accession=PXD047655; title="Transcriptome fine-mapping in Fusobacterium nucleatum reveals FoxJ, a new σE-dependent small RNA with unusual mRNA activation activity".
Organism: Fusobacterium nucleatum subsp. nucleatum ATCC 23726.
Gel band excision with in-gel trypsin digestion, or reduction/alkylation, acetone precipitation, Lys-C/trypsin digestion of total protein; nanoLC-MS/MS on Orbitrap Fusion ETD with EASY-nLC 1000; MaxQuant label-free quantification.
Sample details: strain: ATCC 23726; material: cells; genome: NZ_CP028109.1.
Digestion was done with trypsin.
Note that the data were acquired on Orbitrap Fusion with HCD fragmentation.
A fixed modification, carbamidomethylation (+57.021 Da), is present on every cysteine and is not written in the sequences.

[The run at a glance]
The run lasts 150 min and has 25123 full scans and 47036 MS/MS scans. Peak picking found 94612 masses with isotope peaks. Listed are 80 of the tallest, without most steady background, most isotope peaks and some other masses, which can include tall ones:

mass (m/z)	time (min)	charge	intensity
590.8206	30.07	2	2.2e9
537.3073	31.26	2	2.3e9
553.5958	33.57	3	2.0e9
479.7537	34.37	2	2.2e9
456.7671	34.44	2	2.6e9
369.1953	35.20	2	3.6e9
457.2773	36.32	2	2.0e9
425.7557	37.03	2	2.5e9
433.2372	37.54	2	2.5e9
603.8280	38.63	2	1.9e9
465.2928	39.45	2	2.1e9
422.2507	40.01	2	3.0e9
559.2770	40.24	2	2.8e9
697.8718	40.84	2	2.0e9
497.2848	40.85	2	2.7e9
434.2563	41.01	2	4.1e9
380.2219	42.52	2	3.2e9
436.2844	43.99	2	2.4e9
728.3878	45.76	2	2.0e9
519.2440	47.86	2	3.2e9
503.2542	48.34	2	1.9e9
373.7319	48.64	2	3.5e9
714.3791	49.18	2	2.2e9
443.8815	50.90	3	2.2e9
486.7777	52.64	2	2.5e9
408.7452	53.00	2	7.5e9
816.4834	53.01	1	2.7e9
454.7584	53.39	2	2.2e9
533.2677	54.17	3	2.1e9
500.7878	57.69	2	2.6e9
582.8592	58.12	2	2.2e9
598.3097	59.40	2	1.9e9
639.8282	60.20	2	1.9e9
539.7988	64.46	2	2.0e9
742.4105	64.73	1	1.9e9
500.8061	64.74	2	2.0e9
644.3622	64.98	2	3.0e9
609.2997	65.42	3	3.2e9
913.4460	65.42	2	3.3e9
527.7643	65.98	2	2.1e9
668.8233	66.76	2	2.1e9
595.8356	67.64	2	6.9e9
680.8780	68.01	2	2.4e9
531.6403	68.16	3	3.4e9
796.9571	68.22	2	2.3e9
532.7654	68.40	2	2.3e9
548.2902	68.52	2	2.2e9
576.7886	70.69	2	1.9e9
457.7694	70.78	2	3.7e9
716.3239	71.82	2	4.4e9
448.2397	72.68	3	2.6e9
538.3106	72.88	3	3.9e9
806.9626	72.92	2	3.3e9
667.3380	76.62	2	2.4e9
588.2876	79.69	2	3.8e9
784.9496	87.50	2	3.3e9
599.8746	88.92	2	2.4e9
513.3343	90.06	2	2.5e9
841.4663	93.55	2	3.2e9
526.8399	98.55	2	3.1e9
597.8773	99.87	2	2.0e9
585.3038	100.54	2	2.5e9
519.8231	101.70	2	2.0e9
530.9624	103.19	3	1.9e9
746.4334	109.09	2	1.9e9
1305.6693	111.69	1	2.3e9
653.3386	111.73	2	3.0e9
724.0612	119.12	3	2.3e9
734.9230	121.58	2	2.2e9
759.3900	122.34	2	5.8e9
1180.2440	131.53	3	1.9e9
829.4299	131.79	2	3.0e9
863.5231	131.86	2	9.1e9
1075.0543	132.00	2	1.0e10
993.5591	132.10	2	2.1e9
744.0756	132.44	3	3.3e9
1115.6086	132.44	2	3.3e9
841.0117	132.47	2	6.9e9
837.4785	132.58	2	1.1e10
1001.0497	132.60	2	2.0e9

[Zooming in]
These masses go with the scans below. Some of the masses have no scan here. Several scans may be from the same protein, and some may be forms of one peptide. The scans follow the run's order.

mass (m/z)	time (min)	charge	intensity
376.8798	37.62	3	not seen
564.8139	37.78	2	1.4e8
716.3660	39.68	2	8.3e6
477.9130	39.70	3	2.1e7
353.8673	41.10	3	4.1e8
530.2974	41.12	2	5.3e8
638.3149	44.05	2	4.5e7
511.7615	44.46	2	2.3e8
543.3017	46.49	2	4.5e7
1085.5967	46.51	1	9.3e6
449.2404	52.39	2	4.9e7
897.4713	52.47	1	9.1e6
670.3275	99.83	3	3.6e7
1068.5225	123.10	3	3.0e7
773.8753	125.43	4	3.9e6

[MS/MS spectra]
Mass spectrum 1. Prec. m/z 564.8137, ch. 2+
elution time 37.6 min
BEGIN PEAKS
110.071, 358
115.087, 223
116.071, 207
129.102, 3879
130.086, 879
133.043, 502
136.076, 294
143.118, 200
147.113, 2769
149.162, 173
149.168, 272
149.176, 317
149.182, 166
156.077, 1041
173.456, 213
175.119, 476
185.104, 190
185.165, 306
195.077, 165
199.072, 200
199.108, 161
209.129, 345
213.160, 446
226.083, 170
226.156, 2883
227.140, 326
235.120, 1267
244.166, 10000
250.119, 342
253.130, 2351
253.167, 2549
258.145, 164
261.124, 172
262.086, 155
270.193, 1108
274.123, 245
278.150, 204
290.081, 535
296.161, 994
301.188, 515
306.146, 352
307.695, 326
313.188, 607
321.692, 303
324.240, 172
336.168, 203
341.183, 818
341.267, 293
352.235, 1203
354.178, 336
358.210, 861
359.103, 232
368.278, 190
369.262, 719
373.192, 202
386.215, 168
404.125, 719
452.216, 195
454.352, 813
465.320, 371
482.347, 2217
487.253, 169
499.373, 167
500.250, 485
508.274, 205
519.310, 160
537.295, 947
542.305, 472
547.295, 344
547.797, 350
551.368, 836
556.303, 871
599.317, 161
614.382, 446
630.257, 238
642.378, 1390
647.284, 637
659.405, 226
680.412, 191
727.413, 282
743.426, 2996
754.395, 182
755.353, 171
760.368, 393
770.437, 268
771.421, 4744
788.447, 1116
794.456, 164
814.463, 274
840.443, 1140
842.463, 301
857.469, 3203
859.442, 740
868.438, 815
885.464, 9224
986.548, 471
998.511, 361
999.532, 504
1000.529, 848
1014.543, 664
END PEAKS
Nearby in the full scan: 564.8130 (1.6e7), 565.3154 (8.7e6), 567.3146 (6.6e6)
Assignment: IRVICENPK (confident)
Peak labels:
129.102 → y(1)-H2O+
130.086 → y(1)-NH3+
133.043 → imm C(cam)
147.113 → y(1)+
185.165 → internal VI-CO
213.160 → internal VI
226.156 → y(2)-H2O+
227.140 → y(2)-NH3+
244.166 → y(2)+
253.167 → b(2)-NH3+
262.086 → internal CE-CO
270.193 → b(2)+
274.123 → internal IC
290.081 → internal CE
321.692 → b(5)++
341.183 → y(3)-NH3+
341.267 → a(3)+
352.235 → b(3)-NH3+
358.210 → y(3)+
369.262 → b(3)+
373.192 → internal VIC
386.215 → b(6)++
404.125 → internal CEN
454.352 → a(4)+
465.320 → b(4)-NH3+
482.347 → b(4)+
487.253 → y(4)+
508.274 → y(8)++
556.303 → p-NH3++
614.382 → a(5)+
630.257 → y(5)-NH3+
642.378 → b(5)+
647.284 → y(5)+
743.426 → a(6)+
754.395 → b(6)-NH3+
760.368 → y(6)+
771.421 → b(6)+
857.469 → a(7)+
859.442 → y(7)+
868.438 → b(7)-NH3+
885.464 → b(7)+
998.511 → y(8)-NH3+

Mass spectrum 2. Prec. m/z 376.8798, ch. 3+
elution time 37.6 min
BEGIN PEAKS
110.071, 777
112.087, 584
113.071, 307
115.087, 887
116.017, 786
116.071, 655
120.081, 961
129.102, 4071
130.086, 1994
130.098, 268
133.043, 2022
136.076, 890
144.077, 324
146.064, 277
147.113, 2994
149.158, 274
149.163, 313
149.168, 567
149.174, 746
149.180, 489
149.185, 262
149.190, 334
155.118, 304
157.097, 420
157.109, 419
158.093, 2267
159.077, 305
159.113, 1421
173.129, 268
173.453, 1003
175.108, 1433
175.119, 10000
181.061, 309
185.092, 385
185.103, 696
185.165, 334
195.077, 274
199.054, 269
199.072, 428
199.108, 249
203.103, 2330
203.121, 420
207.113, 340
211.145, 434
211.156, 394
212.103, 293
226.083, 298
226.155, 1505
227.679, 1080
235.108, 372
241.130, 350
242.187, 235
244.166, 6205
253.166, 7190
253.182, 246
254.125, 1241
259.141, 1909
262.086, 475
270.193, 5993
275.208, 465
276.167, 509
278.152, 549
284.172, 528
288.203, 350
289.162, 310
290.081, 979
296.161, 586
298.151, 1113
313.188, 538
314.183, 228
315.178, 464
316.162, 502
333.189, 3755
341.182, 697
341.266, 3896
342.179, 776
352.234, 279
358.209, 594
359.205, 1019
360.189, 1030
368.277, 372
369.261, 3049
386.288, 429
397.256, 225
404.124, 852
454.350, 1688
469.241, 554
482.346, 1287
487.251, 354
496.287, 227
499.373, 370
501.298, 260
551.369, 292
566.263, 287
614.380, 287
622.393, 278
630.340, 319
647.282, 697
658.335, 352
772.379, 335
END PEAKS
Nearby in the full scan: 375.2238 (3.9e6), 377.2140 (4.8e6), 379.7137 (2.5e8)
The same neutral mass as scan 1, at another charge and at about the same time. The peaks in common include scan 1's b(2)+, b(3)+, b(4)+, y(1)+, y(2)+, y(3)+, y(4)+ and y(5)+.
Assignment: IRVICENPK (confident)
Peak labels:
112.087 → imm R-NH3
129.102 → y(1)-H2O+
130.086 → y(1)-NH3+
133.043 → imm C(cam)
147.113 → y(1)+
226.155 → y(2)-H2O+
244.166 → y(2)+
253.166 → b(2)-NH3+
254.125 → y(6)+++
270.193 → b(2)+
341.182 → y(3)-NH3+
341.266 → a(3)+
352.234 → b(3)-NH3+
358.209 → y(3)+
369.261 → b(3)+
404.124 → internal CEN
454.350 → a(4)+
469.241 → y(4)-H2O+
482.346 → b(4)+
487.251 → y(4)+
647.282 → y(5)+

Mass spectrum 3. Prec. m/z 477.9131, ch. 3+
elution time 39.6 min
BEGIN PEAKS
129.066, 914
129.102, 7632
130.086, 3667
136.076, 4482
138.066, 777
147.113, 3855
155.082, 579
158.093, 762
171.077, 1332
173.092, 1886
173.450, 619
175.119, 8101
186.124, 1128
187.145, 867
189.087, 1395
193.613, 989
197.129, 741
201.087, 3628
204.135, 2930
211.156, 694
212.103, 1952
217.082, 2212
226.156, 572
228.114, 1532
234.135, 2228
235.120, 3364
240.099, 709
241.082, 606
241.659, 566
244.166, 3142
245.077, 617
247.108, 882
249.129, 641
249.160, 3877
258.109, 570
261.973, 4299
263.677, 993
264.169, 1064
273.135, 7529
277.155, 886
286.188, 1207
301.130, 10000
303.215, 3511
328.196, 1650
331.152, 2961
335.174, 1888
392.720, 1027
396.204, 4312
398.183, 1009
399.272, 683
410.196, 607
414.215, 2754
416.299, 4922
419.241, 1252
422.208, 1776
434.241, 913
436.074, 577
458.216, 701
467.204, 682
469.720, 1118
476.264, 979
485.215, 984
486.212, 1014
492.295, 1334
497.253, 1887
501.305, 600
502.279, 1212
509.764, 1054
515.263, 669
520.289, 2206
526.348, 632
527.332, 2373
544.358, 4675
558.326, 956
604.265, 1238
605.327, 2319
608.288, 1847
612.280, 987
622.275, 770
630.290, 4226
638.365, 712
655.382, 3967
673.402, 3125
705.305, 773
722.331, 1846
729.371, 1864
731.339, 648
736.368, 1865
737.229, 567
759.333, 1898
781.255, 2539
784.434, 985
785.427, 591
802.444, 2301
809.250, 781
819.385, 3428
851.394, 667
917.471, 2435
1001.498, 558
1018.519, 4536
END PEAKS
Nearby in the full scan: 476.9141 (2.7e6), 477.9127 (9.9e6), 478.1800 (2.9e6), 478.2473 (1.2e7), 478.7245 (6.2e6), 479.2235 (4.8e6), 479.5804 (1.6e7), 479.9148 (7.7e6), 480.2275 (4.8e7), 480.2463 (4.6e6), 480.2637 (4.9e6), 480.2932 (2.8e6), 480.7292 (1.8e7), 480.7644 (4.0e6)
Assignment: HYITDEEQLKR (confident)
Peak labels:
136.076 → imm Y
158.093 → y(1)-NH3+
175.119 → y(1)+
189.087 → internal TD-CO
217.082 → internal TD
240.099 → internal EQ-H2O
245.077 → internal DE
249.129 → b(4)-H2O++
249.160 → internal YI-CO
258.109 → internal EQ
264.169 → y(4)-NH3++
273.135 → a(2)+
277.155 → internal YI
286.188 → y(2)-NH3+
301.130 → b(2)+
303.215 → y(2)+
328.196 → y(5)-H2O++
392.720 → y(6)-H2O++
396.204 → b(3)-H2O+
399.272 → y(3)-NH3+
414.215 → b(3)+
416.299 → y(3)+
497.253 → b(4)-H2O+
509.764 → y(8)++
515.263 → b(4)+
526.348 → y(4)-H2O+
527.332 → y(4)-NH3+
544.358 → y(4)+
612.280 → b(5)-H2O+
630.290 → b(5)+
673.402 → y(5)+
731.339 → a(6)+
759.333 → b(6)+
784.434 → y(6)-H2O+
802.444 → y(6)+
917.471 → y(7)+
1001.498 → y(8)-NH3+
1018.519 → y(8)+

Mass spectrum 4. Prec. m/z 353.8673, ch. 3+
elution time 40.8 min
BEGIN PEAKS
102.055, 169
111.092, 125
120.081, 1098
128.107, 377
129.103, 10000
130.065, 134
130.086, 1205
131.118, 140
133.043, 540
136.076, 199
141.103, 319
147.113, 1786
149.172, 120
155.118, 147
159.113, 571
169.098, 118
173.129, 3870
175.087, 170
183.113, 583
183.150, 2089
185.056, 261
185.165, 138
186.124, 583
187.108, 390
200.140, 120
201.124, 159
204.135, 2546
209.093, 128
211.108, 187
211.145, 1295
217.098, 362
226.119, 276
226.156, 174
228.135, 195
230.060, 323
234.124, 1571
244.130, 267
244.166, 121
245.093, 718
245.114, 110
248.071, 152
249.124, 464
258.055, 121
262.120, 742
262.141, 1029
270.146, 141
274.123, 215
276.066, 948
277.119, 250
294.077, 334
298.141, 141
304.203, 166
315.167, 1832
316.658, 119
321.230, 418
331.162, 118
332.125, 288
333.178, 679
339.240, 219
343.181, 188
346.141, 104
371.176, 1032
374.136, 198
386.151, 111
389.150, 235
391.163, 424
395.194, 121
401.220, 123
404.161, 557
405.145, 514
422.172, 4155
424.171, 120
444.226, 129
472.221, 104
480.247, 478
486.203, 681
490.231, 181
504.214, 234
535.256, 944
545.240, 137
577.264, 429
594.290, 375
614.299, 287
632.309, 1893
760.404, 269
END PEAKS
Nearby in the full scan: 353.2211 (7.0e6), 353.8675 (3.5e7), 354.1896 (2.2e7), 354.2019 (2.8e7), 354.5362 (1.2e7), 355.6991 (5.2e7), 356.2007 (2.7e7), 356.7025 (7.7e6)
Assignment: VSIKPICDK (confident)
Peak labels:
129.103 → y(1)-H2O+
130.086 → y(1)-NH3+
133.043 → imm C(cam)
147.113 → y(1)+
159.113 → a(2)+
169.098 → b(2)-H2O+
187.108 → b(2)+
244.130 → y(2)-H2O+
245.114 → y(2)-NH3+
262.141 → y(2)+
316.658 → y(5)++
339.240 → internal IKP
371.176 → internal PIC
389.150 → internal ICD
404.161 → y(3)-H2O+
405.145 → y(3)-NH3+
422.172 → y(3)+
486.203 → internal PICD
535.256 → y(4)+
614.299 → y(5)-H2O+
632.309 → y(5)+
760.404 → y(6)+

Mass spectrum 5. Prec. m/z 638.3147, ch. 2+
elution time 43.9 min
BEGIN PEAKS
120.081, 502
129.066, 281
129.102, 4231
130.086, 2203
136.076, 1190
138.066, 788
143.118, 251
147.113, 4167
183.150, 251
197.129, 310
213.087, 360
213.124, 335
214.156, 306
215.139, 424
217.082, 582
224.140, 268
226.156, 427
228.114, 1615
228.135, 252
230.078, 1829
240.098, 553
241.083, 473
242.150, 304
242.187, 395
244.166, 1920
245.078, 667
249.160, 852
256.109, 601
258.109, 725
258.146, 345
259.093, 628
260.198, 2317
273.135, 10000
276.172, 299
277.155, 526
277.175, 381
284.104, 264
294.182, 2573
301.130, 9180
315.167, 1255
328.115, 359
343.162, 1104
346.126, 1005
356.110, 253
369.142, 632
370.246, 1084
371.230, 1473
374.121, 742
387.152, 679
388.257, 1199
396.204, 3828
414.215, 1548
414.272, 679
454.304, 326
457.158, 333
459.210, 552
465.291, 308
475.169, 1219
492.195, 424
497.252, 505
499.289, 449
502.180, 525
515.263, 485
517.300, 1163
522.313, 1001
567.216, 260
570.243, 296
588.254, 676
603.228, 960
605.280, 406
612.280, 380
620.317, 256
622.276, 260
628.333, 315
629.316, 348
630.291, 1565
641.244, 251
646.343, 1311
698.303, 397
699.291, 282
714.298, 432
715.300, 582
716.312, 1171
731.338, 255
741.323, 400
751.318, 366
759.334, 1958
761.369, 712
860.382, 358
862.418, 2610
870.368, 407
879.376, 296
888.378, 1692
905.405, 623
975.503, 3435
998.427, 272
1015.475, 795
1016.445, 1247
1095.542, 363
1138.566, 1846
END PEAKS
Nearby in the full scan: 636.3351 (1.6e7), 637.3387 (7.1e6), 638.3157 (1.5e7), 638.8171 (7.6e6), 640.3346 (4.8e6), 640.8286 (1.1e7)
Compared with scan 3, this peptide measures about 156.10 Da lighter. Recurring here: scan 3's b(2)+, b(3)+, b(4)+, b(5)+ and b(6)+. Shifted by that mass: that scan's y(2)+ to 147.113 (y(1)+ here), y(3)+ to 260.198 (y(2)+ here), y(4)+ to 388.257 (y(3)+ here), y(5)+ to 517.300 (y(4)+ here), y(6)+ to 646.343 (y(5)+ here).
Assignment: HYITDEEQLK (confident)
Peak labels:
129.102 → y(1)-H2O+
130.086 → y(1)-NH3+
136.076 → imm Y
147.113 → y(1)+
197.129 → internal IT-H2O
214.156 → internal QL-CO
215.139 → internal IT
217.082 → internal TD
240.098 → internal EQ-H2O
241.083 → internal EE-H2O
242.150 → internal QL
242.187 → y(2)-H2O+
245.078 → internal DE
249.160 → internal YI-CO
258.109 → internal EQ
259.093 → internal EE
260.198 → y(2)+
273.135 → a(2)+
277.155 → internal YI
301.130 → b(2)+
328.115 → internal TDE-H2O
346.126 → internal TDE
356.110 → internal DEE-H2O
369.142 → internal EEQ-H2O
370.246 → y(3)-H2O+
371.230 → y(3)-NH3+
374.121 → internal DEE
387.152 → internal EEQ
388.257 → y(3)+
396.204 → b(3)-H2O+
414.215 → b(3)+
459.210 → internal ITDE
475.169 → internal TDEE
497.252 → b(4)-H2O+
499.289 → y(4)-H2O+
502.180 → internal DEEQ
515.263 → b(4)+
517.300 → y(4)+
612.280 → b(5)-H2O+
628.333 → y(5)-H2O+
629.316 → p-H2O++
630.291 → b(5)+
646.343 → y(5)+
731.338 → a(6)+
741.323 → b(6)-H2O+
759.334 → b(6)+
761.369 → y(6)+
860.382 → a(7)+
862.418 → y(7)+
870.368 → b(7)-H2O+
888.378 → b(7)+
975.503 → y(8)+
998.427 → b(8)-H2O+
1016.445 → b(8)+
1138.566 → y(9)+

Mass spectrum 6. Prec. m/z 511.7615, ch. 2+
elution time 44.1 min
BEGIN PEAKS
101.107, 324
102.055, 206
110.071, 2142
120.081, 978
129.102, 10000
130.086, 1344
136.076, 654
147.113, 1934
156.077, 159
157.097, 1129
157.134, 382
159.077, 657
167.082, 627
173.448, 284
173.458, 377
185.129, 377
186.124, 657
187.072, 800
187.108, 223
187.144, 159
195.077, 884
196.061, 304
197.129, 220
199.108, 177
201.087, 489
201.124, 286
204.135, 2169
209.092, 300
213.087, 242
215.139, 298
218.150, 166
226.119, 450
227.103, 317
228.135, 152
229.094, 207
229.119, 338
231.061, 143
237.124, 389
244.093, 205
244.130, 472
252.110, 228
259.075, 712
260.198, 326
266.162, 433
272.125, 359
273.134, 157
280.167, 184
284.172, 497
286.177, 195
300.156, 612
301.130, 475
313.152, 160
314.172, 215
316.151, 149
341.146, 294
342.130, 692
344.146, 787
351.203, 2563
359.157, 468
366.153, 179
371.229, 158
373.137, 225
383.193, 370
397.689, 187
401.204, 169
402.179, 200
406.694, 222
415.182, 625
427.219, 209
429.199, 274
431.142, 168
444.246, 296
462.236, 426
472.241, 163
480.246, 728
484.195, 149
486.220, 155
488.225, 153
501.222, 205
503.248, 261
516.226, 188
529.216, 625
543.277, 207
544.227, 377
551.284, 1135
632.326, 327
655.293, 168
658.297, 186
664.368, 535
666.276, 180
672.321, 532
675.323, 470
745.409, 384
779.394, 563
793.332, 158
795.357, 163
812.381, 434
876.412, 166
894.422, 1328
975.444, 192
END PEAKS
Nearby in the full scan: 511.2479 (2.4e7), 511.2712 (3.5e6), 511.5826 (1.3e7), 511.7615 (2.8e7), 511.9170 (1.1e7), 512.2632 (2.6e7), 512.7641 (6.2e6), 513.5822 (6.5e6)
Assignment: KDDIAEFGK (confident)
Peak labels:
101.107 → a(1)+
102.055 → imm E
120.081 → imm F
129.102 → y(1)-H2O+
130.086 → y(1)-NH3+
147.113 → y(1)+
186.124 → y(2)-H2O+
187.108 → y(2)-NH3+
204.135 → y(2)+
226.119 → b(2)-H2O+
227.103 → b(2)-NH3+
244.130 → b(2)+
300.156 → internal DIA
314.172 → internal IAE
341.146 → b(3)-H2O+
342.130 → b(3)-NH3+
344.146 → internal DDI
351.203 → y(3)+
359.157 → b(3)+
415.182 → internal DDIA
429.199 → internal DIAE
444.246 → a(4)+
462.236 → y(4)-H2O+
472.241 → b(4)+
480.246 → y(4)+
503.248 → p-NH3++
543.277 → b(5)+
551.284 → y(5)+
655.293 → b(6)-NH3+
664.368 → y(6)+
672.321 → b(6)+
779.394 → y(7)+
876.412 → b(8)+
894.422 → y(8)+
Probable second peptide in the scan: GVDALTYHNNYHK, 3+, precursor 511.25. Ions: b(2)+ 157.097, b(3)+ 272.125, y(2)+ 284.172, y(5)+ 675.323, y(6)+ 812.381, y(7)+ 975.444

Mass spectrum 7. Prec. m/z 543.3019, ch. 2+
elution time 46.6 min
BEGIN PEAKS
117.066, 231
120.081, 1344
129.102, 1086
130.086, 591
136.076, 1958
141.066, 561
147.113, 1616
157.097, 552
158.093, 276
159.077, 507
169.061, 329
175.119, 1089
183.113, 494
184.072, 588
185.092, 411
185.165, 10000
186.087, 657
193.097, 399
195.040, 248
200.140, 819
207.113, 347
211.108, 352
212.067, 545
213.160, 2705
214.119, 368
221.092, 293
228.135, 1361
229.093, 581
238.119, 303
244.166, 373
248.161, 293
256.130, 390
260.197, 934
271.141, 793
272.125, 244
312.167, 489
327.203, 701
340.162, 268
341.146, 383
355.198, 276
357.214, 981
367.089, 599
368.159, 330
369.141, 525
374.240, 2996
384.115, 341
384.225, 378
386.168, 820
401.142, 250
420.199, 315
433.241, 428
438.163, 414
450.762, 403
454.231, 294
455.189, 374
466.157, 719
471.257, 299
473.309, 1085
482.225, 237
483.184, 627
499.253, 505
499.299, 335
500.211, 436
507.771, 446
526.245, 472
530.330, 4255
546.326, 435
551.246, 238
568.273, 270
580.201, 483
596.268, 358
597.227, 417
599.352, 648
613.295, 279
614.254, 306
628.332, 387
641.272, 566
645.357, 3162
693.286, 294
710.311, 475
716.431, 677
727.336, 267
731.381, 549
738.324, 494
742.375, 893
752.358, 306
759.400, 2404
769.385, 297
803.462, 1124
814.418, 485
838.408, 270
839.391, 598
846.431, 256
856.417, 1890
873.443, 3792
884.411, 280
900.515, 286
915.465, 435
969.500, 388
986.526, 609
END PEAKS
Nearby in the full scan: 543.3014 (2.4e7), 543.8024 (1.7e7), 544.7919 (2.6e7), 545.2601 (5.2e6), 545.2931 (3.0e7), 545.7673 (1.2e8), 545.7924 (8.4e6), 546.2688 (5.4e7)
Assignment: VLNNN(deam)GVNIK (confident)
Peak labels:
129.102 → y(1)-H2O+
130.086 → y(1)-NH3+
147.113 → y(1)+
157.097 → internal GV
185.165 → a(2)+
200.140 → internal LN-CO
213.160 → b(2)+
214.119 → internal VN
228.135 → internal LN
229.093 → internal NN
260.197 → y(2)+
271.141 → internal GVN
272.125 → internal N(deam)GV
327.203 → b(3)+
357.214 → y(3)-NH3+
374.240 → y(3)+
384.225 → internal GVNI
386.168 → internal NN(deam)GV
401.142 → internal NNN(deam)G
473.309 → y(4)+
530.330 → y(5)+
596.268 → b(6)-NH3+
613.295 → b(6)+
628.332 → y(6)-NH3+
645.357 → y(6)+
742.375 → y(7)-NH3+
759.400 → y(7)+
856.417 → y(8)-NH3+
873.443 → y(8)+
969.500 → y(9)-NH3+
986.526 → y(9)+

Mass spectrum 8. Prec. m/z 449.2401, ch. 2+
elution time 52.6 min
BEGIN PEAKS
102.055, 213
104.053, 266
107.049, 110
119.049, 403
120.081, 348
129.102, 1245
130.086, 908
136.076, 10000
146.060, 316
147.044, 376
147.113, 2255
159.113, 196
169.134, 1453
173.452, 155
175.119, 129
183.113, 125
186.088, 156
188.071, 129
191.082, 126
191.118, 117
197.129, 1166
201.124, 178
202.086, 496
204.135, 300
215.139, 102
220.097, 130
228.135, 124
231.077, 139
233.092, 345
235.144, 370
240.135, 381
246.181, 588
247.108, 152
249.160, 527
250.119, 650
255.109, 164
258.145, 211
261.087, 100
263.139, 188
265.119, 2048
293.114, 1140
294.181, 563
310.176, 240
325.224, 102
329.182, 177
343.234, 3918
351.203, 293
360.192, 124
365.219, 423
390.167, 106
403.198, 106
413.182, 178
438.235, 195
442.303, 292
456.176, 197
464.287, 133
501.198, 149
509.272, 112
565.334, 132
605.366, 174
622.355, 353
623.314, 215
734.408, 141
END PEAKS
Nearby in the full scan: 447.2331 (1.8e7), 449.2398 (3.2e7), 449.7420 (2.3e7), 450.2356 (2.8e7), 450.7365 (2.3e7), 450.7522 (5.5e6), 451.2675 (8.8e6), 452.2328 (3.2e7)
Assignment: YEYVPVK (confident)
Peak labels:
102.055 → imm E
129.102 → y(1)-H2O+
130.086 → y(1)-NH3+
136.076 → imm Y
147.113 → y(1)+
169.134 → internal VP-CO
197.129 → internal VP
235.144 → internal YV-CO
246.181 → y(2)+
263.139 → internal YV
265.119 → a(2)+
293.114 → b(2)+
325.224 → y(3)-H2O+
343.234 → y(3)+
360.192 → internal YVP
442.303 → y(4)+
456.176 → b(3)+
605.366 → y(5)+
734.408 → y(6)+

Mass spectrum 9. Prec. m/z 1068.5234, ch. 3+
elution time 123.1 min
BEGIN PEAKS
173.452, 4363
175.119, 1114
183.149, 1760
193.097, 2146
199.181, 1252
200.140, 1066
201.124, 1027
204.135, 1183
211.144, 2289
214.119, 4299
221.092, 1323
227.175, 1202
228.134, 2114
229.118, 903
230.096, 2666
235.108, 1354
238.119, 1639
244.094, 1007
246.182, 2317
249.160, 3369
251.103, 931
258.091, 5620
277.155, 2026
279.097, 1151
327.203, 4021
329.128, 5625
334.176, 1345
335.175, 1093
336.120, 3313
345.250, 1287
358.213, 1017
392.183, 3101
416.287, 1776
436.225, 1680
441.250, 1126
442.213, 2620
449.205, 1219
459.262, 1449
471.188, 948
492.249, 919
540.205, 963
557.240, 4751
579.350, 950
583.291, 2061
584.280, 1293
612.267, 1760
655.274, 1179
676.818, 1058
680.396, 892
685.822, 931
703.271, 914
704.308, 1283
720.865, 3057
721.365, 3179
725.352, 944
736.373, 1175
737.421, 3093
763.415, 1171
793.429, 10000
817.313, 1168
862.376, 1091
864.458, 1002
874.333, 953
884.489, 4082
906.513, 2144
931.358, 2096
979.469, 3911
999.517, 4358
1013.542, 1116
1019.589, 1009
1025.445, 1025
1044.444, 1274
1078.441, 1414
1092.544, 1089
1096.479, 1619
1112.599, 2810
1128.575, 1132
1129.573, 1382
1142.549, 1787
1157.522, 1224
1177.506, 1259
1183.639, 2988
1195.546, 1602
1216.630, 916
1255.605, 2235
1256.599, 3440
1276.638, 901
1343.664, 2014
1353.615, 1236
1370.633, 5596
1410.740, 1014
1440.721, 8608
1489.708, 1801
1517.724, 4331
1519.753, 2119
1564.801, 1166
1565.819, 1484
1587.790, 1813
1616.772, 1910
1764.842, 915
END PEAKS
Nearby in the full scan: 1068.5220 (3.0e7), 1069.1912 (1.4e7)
Assignment: VNLIGEHTDYNGGFVFPCALDFGTYAVVK (confident)
Peak labels:
214.119 → b(2)+
246.182 → y(2)+
327.203 → b(3)+
329.128 → internal PCA
334.176 → internal YAV
345.250 → y(3)+
416.287 → y(4)+
442.213 → internal PCAL
557.240 → internal PCALD
579.350 → y(5)+
676.818 → b(13)-H2O++
680.396 → y(6)+
685.822 → b(13)++
704.308 → internal PCALDF
720.865 → y(13)++
721.365 → y(13)++ 13C
737.421 → y(7)+
763.415 → b(7)+
864.458 → b(8)+
884.489 → y(8)+
999.517 → y(9)+
1112.599 → y(10)+
1142.549 → b(10)+
1183.639 → y(11)+
1256.599 → b(11)+
1343.664 → y(12)+
1353.615 → b(13)-NH3+
1370.633 → b(13)+
1440.721 → y(13)+
1587.790 → y(14)+
1616.772 → b(15)+

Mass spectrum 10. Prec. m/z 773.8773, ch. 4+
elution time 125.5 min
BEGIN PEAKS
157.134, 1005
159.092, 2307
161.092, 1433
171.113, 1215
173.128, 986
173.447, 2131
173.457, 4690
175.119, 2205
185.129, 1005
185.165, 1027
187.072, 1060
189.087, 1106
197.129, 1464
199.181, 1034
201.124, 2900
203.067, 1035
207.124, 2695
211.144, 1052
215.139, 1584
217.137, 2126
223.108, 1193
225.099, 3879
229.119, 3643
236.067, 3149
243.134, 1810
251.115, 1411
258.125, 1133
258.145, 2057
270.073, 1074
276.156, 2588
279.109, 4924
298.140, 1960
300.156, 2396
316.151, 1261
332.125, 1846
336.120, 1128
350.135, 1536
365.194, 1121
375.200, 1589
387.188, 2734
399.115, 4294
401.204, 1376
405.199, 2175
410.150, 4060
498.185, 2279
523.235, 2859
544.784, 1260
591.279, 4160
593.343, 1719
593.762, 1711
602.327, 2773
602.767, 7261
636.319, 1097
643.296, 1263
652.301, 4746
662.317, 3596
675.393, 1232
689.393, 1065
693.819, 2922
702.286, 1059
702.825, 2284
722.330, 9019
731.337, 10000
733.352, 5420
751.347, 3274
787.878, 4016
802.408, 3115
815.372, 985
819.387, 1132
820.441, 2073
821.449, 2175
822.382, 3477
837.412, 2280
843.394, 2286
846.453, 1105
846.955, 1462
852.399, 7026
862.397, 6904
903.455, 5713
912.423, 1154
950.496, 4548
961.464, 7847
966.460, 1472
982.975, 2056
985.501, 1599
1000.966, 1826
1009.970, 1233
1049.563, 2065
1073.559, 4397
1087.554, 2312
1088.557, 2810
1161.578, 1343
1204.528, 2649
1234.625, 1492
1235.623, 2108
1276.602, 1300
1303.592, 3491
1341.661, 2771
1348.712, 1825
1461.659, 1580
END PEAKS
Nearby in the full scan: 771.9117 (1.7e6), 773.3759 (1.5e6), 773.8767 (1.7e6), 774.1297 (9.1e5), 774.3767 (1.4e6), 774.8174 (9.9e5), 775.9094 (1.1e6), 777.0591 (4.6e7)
Assignment: SHTSLRDDYEVTGLELDSLVEAAWEEK (confident)
Peak labels:
159.092 → imm W
161.092 → internal TS-CO
171.113 → internal GL
173.128 → internal SL-CO
189.087 → internal TS
201.124 → internal SL
203.067 → internal DS
215.139 → internal LE-CO
225.099 → b(2)+
229.119 → internal EV
243.134 → internal LE
258.125 → internal AW
258.145 → y(2)-H2O+
276.156 → y(2)+
298.140 → internal LDS-H2O
300.156 → internal GLE
316.151 → internal LDS
387.188 → y(3)-H2O+
401.204 → internal TGLE
405.199 → y(3)+
591.279 → y(4)+
593.762 → b(10)-H2O++
602.767 → b(10)++
643.296 → b(11)-H2O++
652.301 → b(11)++
662.317 → y(5)+
693.819 → b(12)-H2O++
702.825 → b(12)++
722.330 → b(13)-H2O++
731.337 → b(13)++
733.352 → y(6)+
787.878 → b(14)++
843.394 → b(15)-H2O++
852.399 → b(15)++
862.397 → y(7)+
912.423 → b(8)+
961.464 → y(8)+
966.460 → b(17)++
1000.966 → b(18)-H2O++
1009.970 → b(18)++
1161.578 → y(10)+
1204.528 → b(10)+
1276.602 → y(11)+
1303.592 → b(11)+
1461.659 → b(13)+

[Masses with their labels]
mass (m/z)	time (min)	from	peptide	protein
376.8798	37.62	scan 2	IRVICENPK	rpmJ
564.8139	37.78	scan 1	IRVICENPK	rpmJ
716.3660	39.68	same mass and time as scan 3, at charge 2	HYITDEEQLKR	galK
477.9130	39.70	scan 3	HYITDEEQLKR	galK
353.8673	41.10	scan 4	VSIKPICDK	rpmJ
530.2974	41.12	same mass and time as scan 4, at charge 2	VSIKPICDK	rpmJ
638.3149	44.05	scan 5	HYITDEEQLK	galK
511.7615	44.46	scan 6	KDDIAEFGK	galK
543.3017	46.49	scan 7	VLNNN(deam)GVNIK	a variant or close relative of galK
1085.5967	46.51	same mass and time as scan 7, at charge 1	VLNNN(deam)GVNIK	a variant or close relative of galK
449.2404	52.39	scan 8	YEYVPVK	galK
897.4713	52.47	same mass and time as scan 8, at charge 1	YEYVPVK	galK
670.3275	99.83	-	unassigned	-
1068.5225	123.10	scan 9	VNLIGEHTDYNGGFVFPCALDFGTYAVVK	galK
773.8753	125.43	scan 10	SHTSLRDDYEVTGLELDSLVEAAWEEK	galK

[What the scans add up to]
- Scans 1, 2 and 4: 2 peptides of Large ribosomal subunit protein bL36 (rpmJ, P68994). These scans cover residues 5-13 and 23-31 of its 37 residues.
- Scans 3, 5, 6, 7, 8, 9 and 10: 7 peptides of Galactokinase (galK, Q8RHD0) or of its close relatives.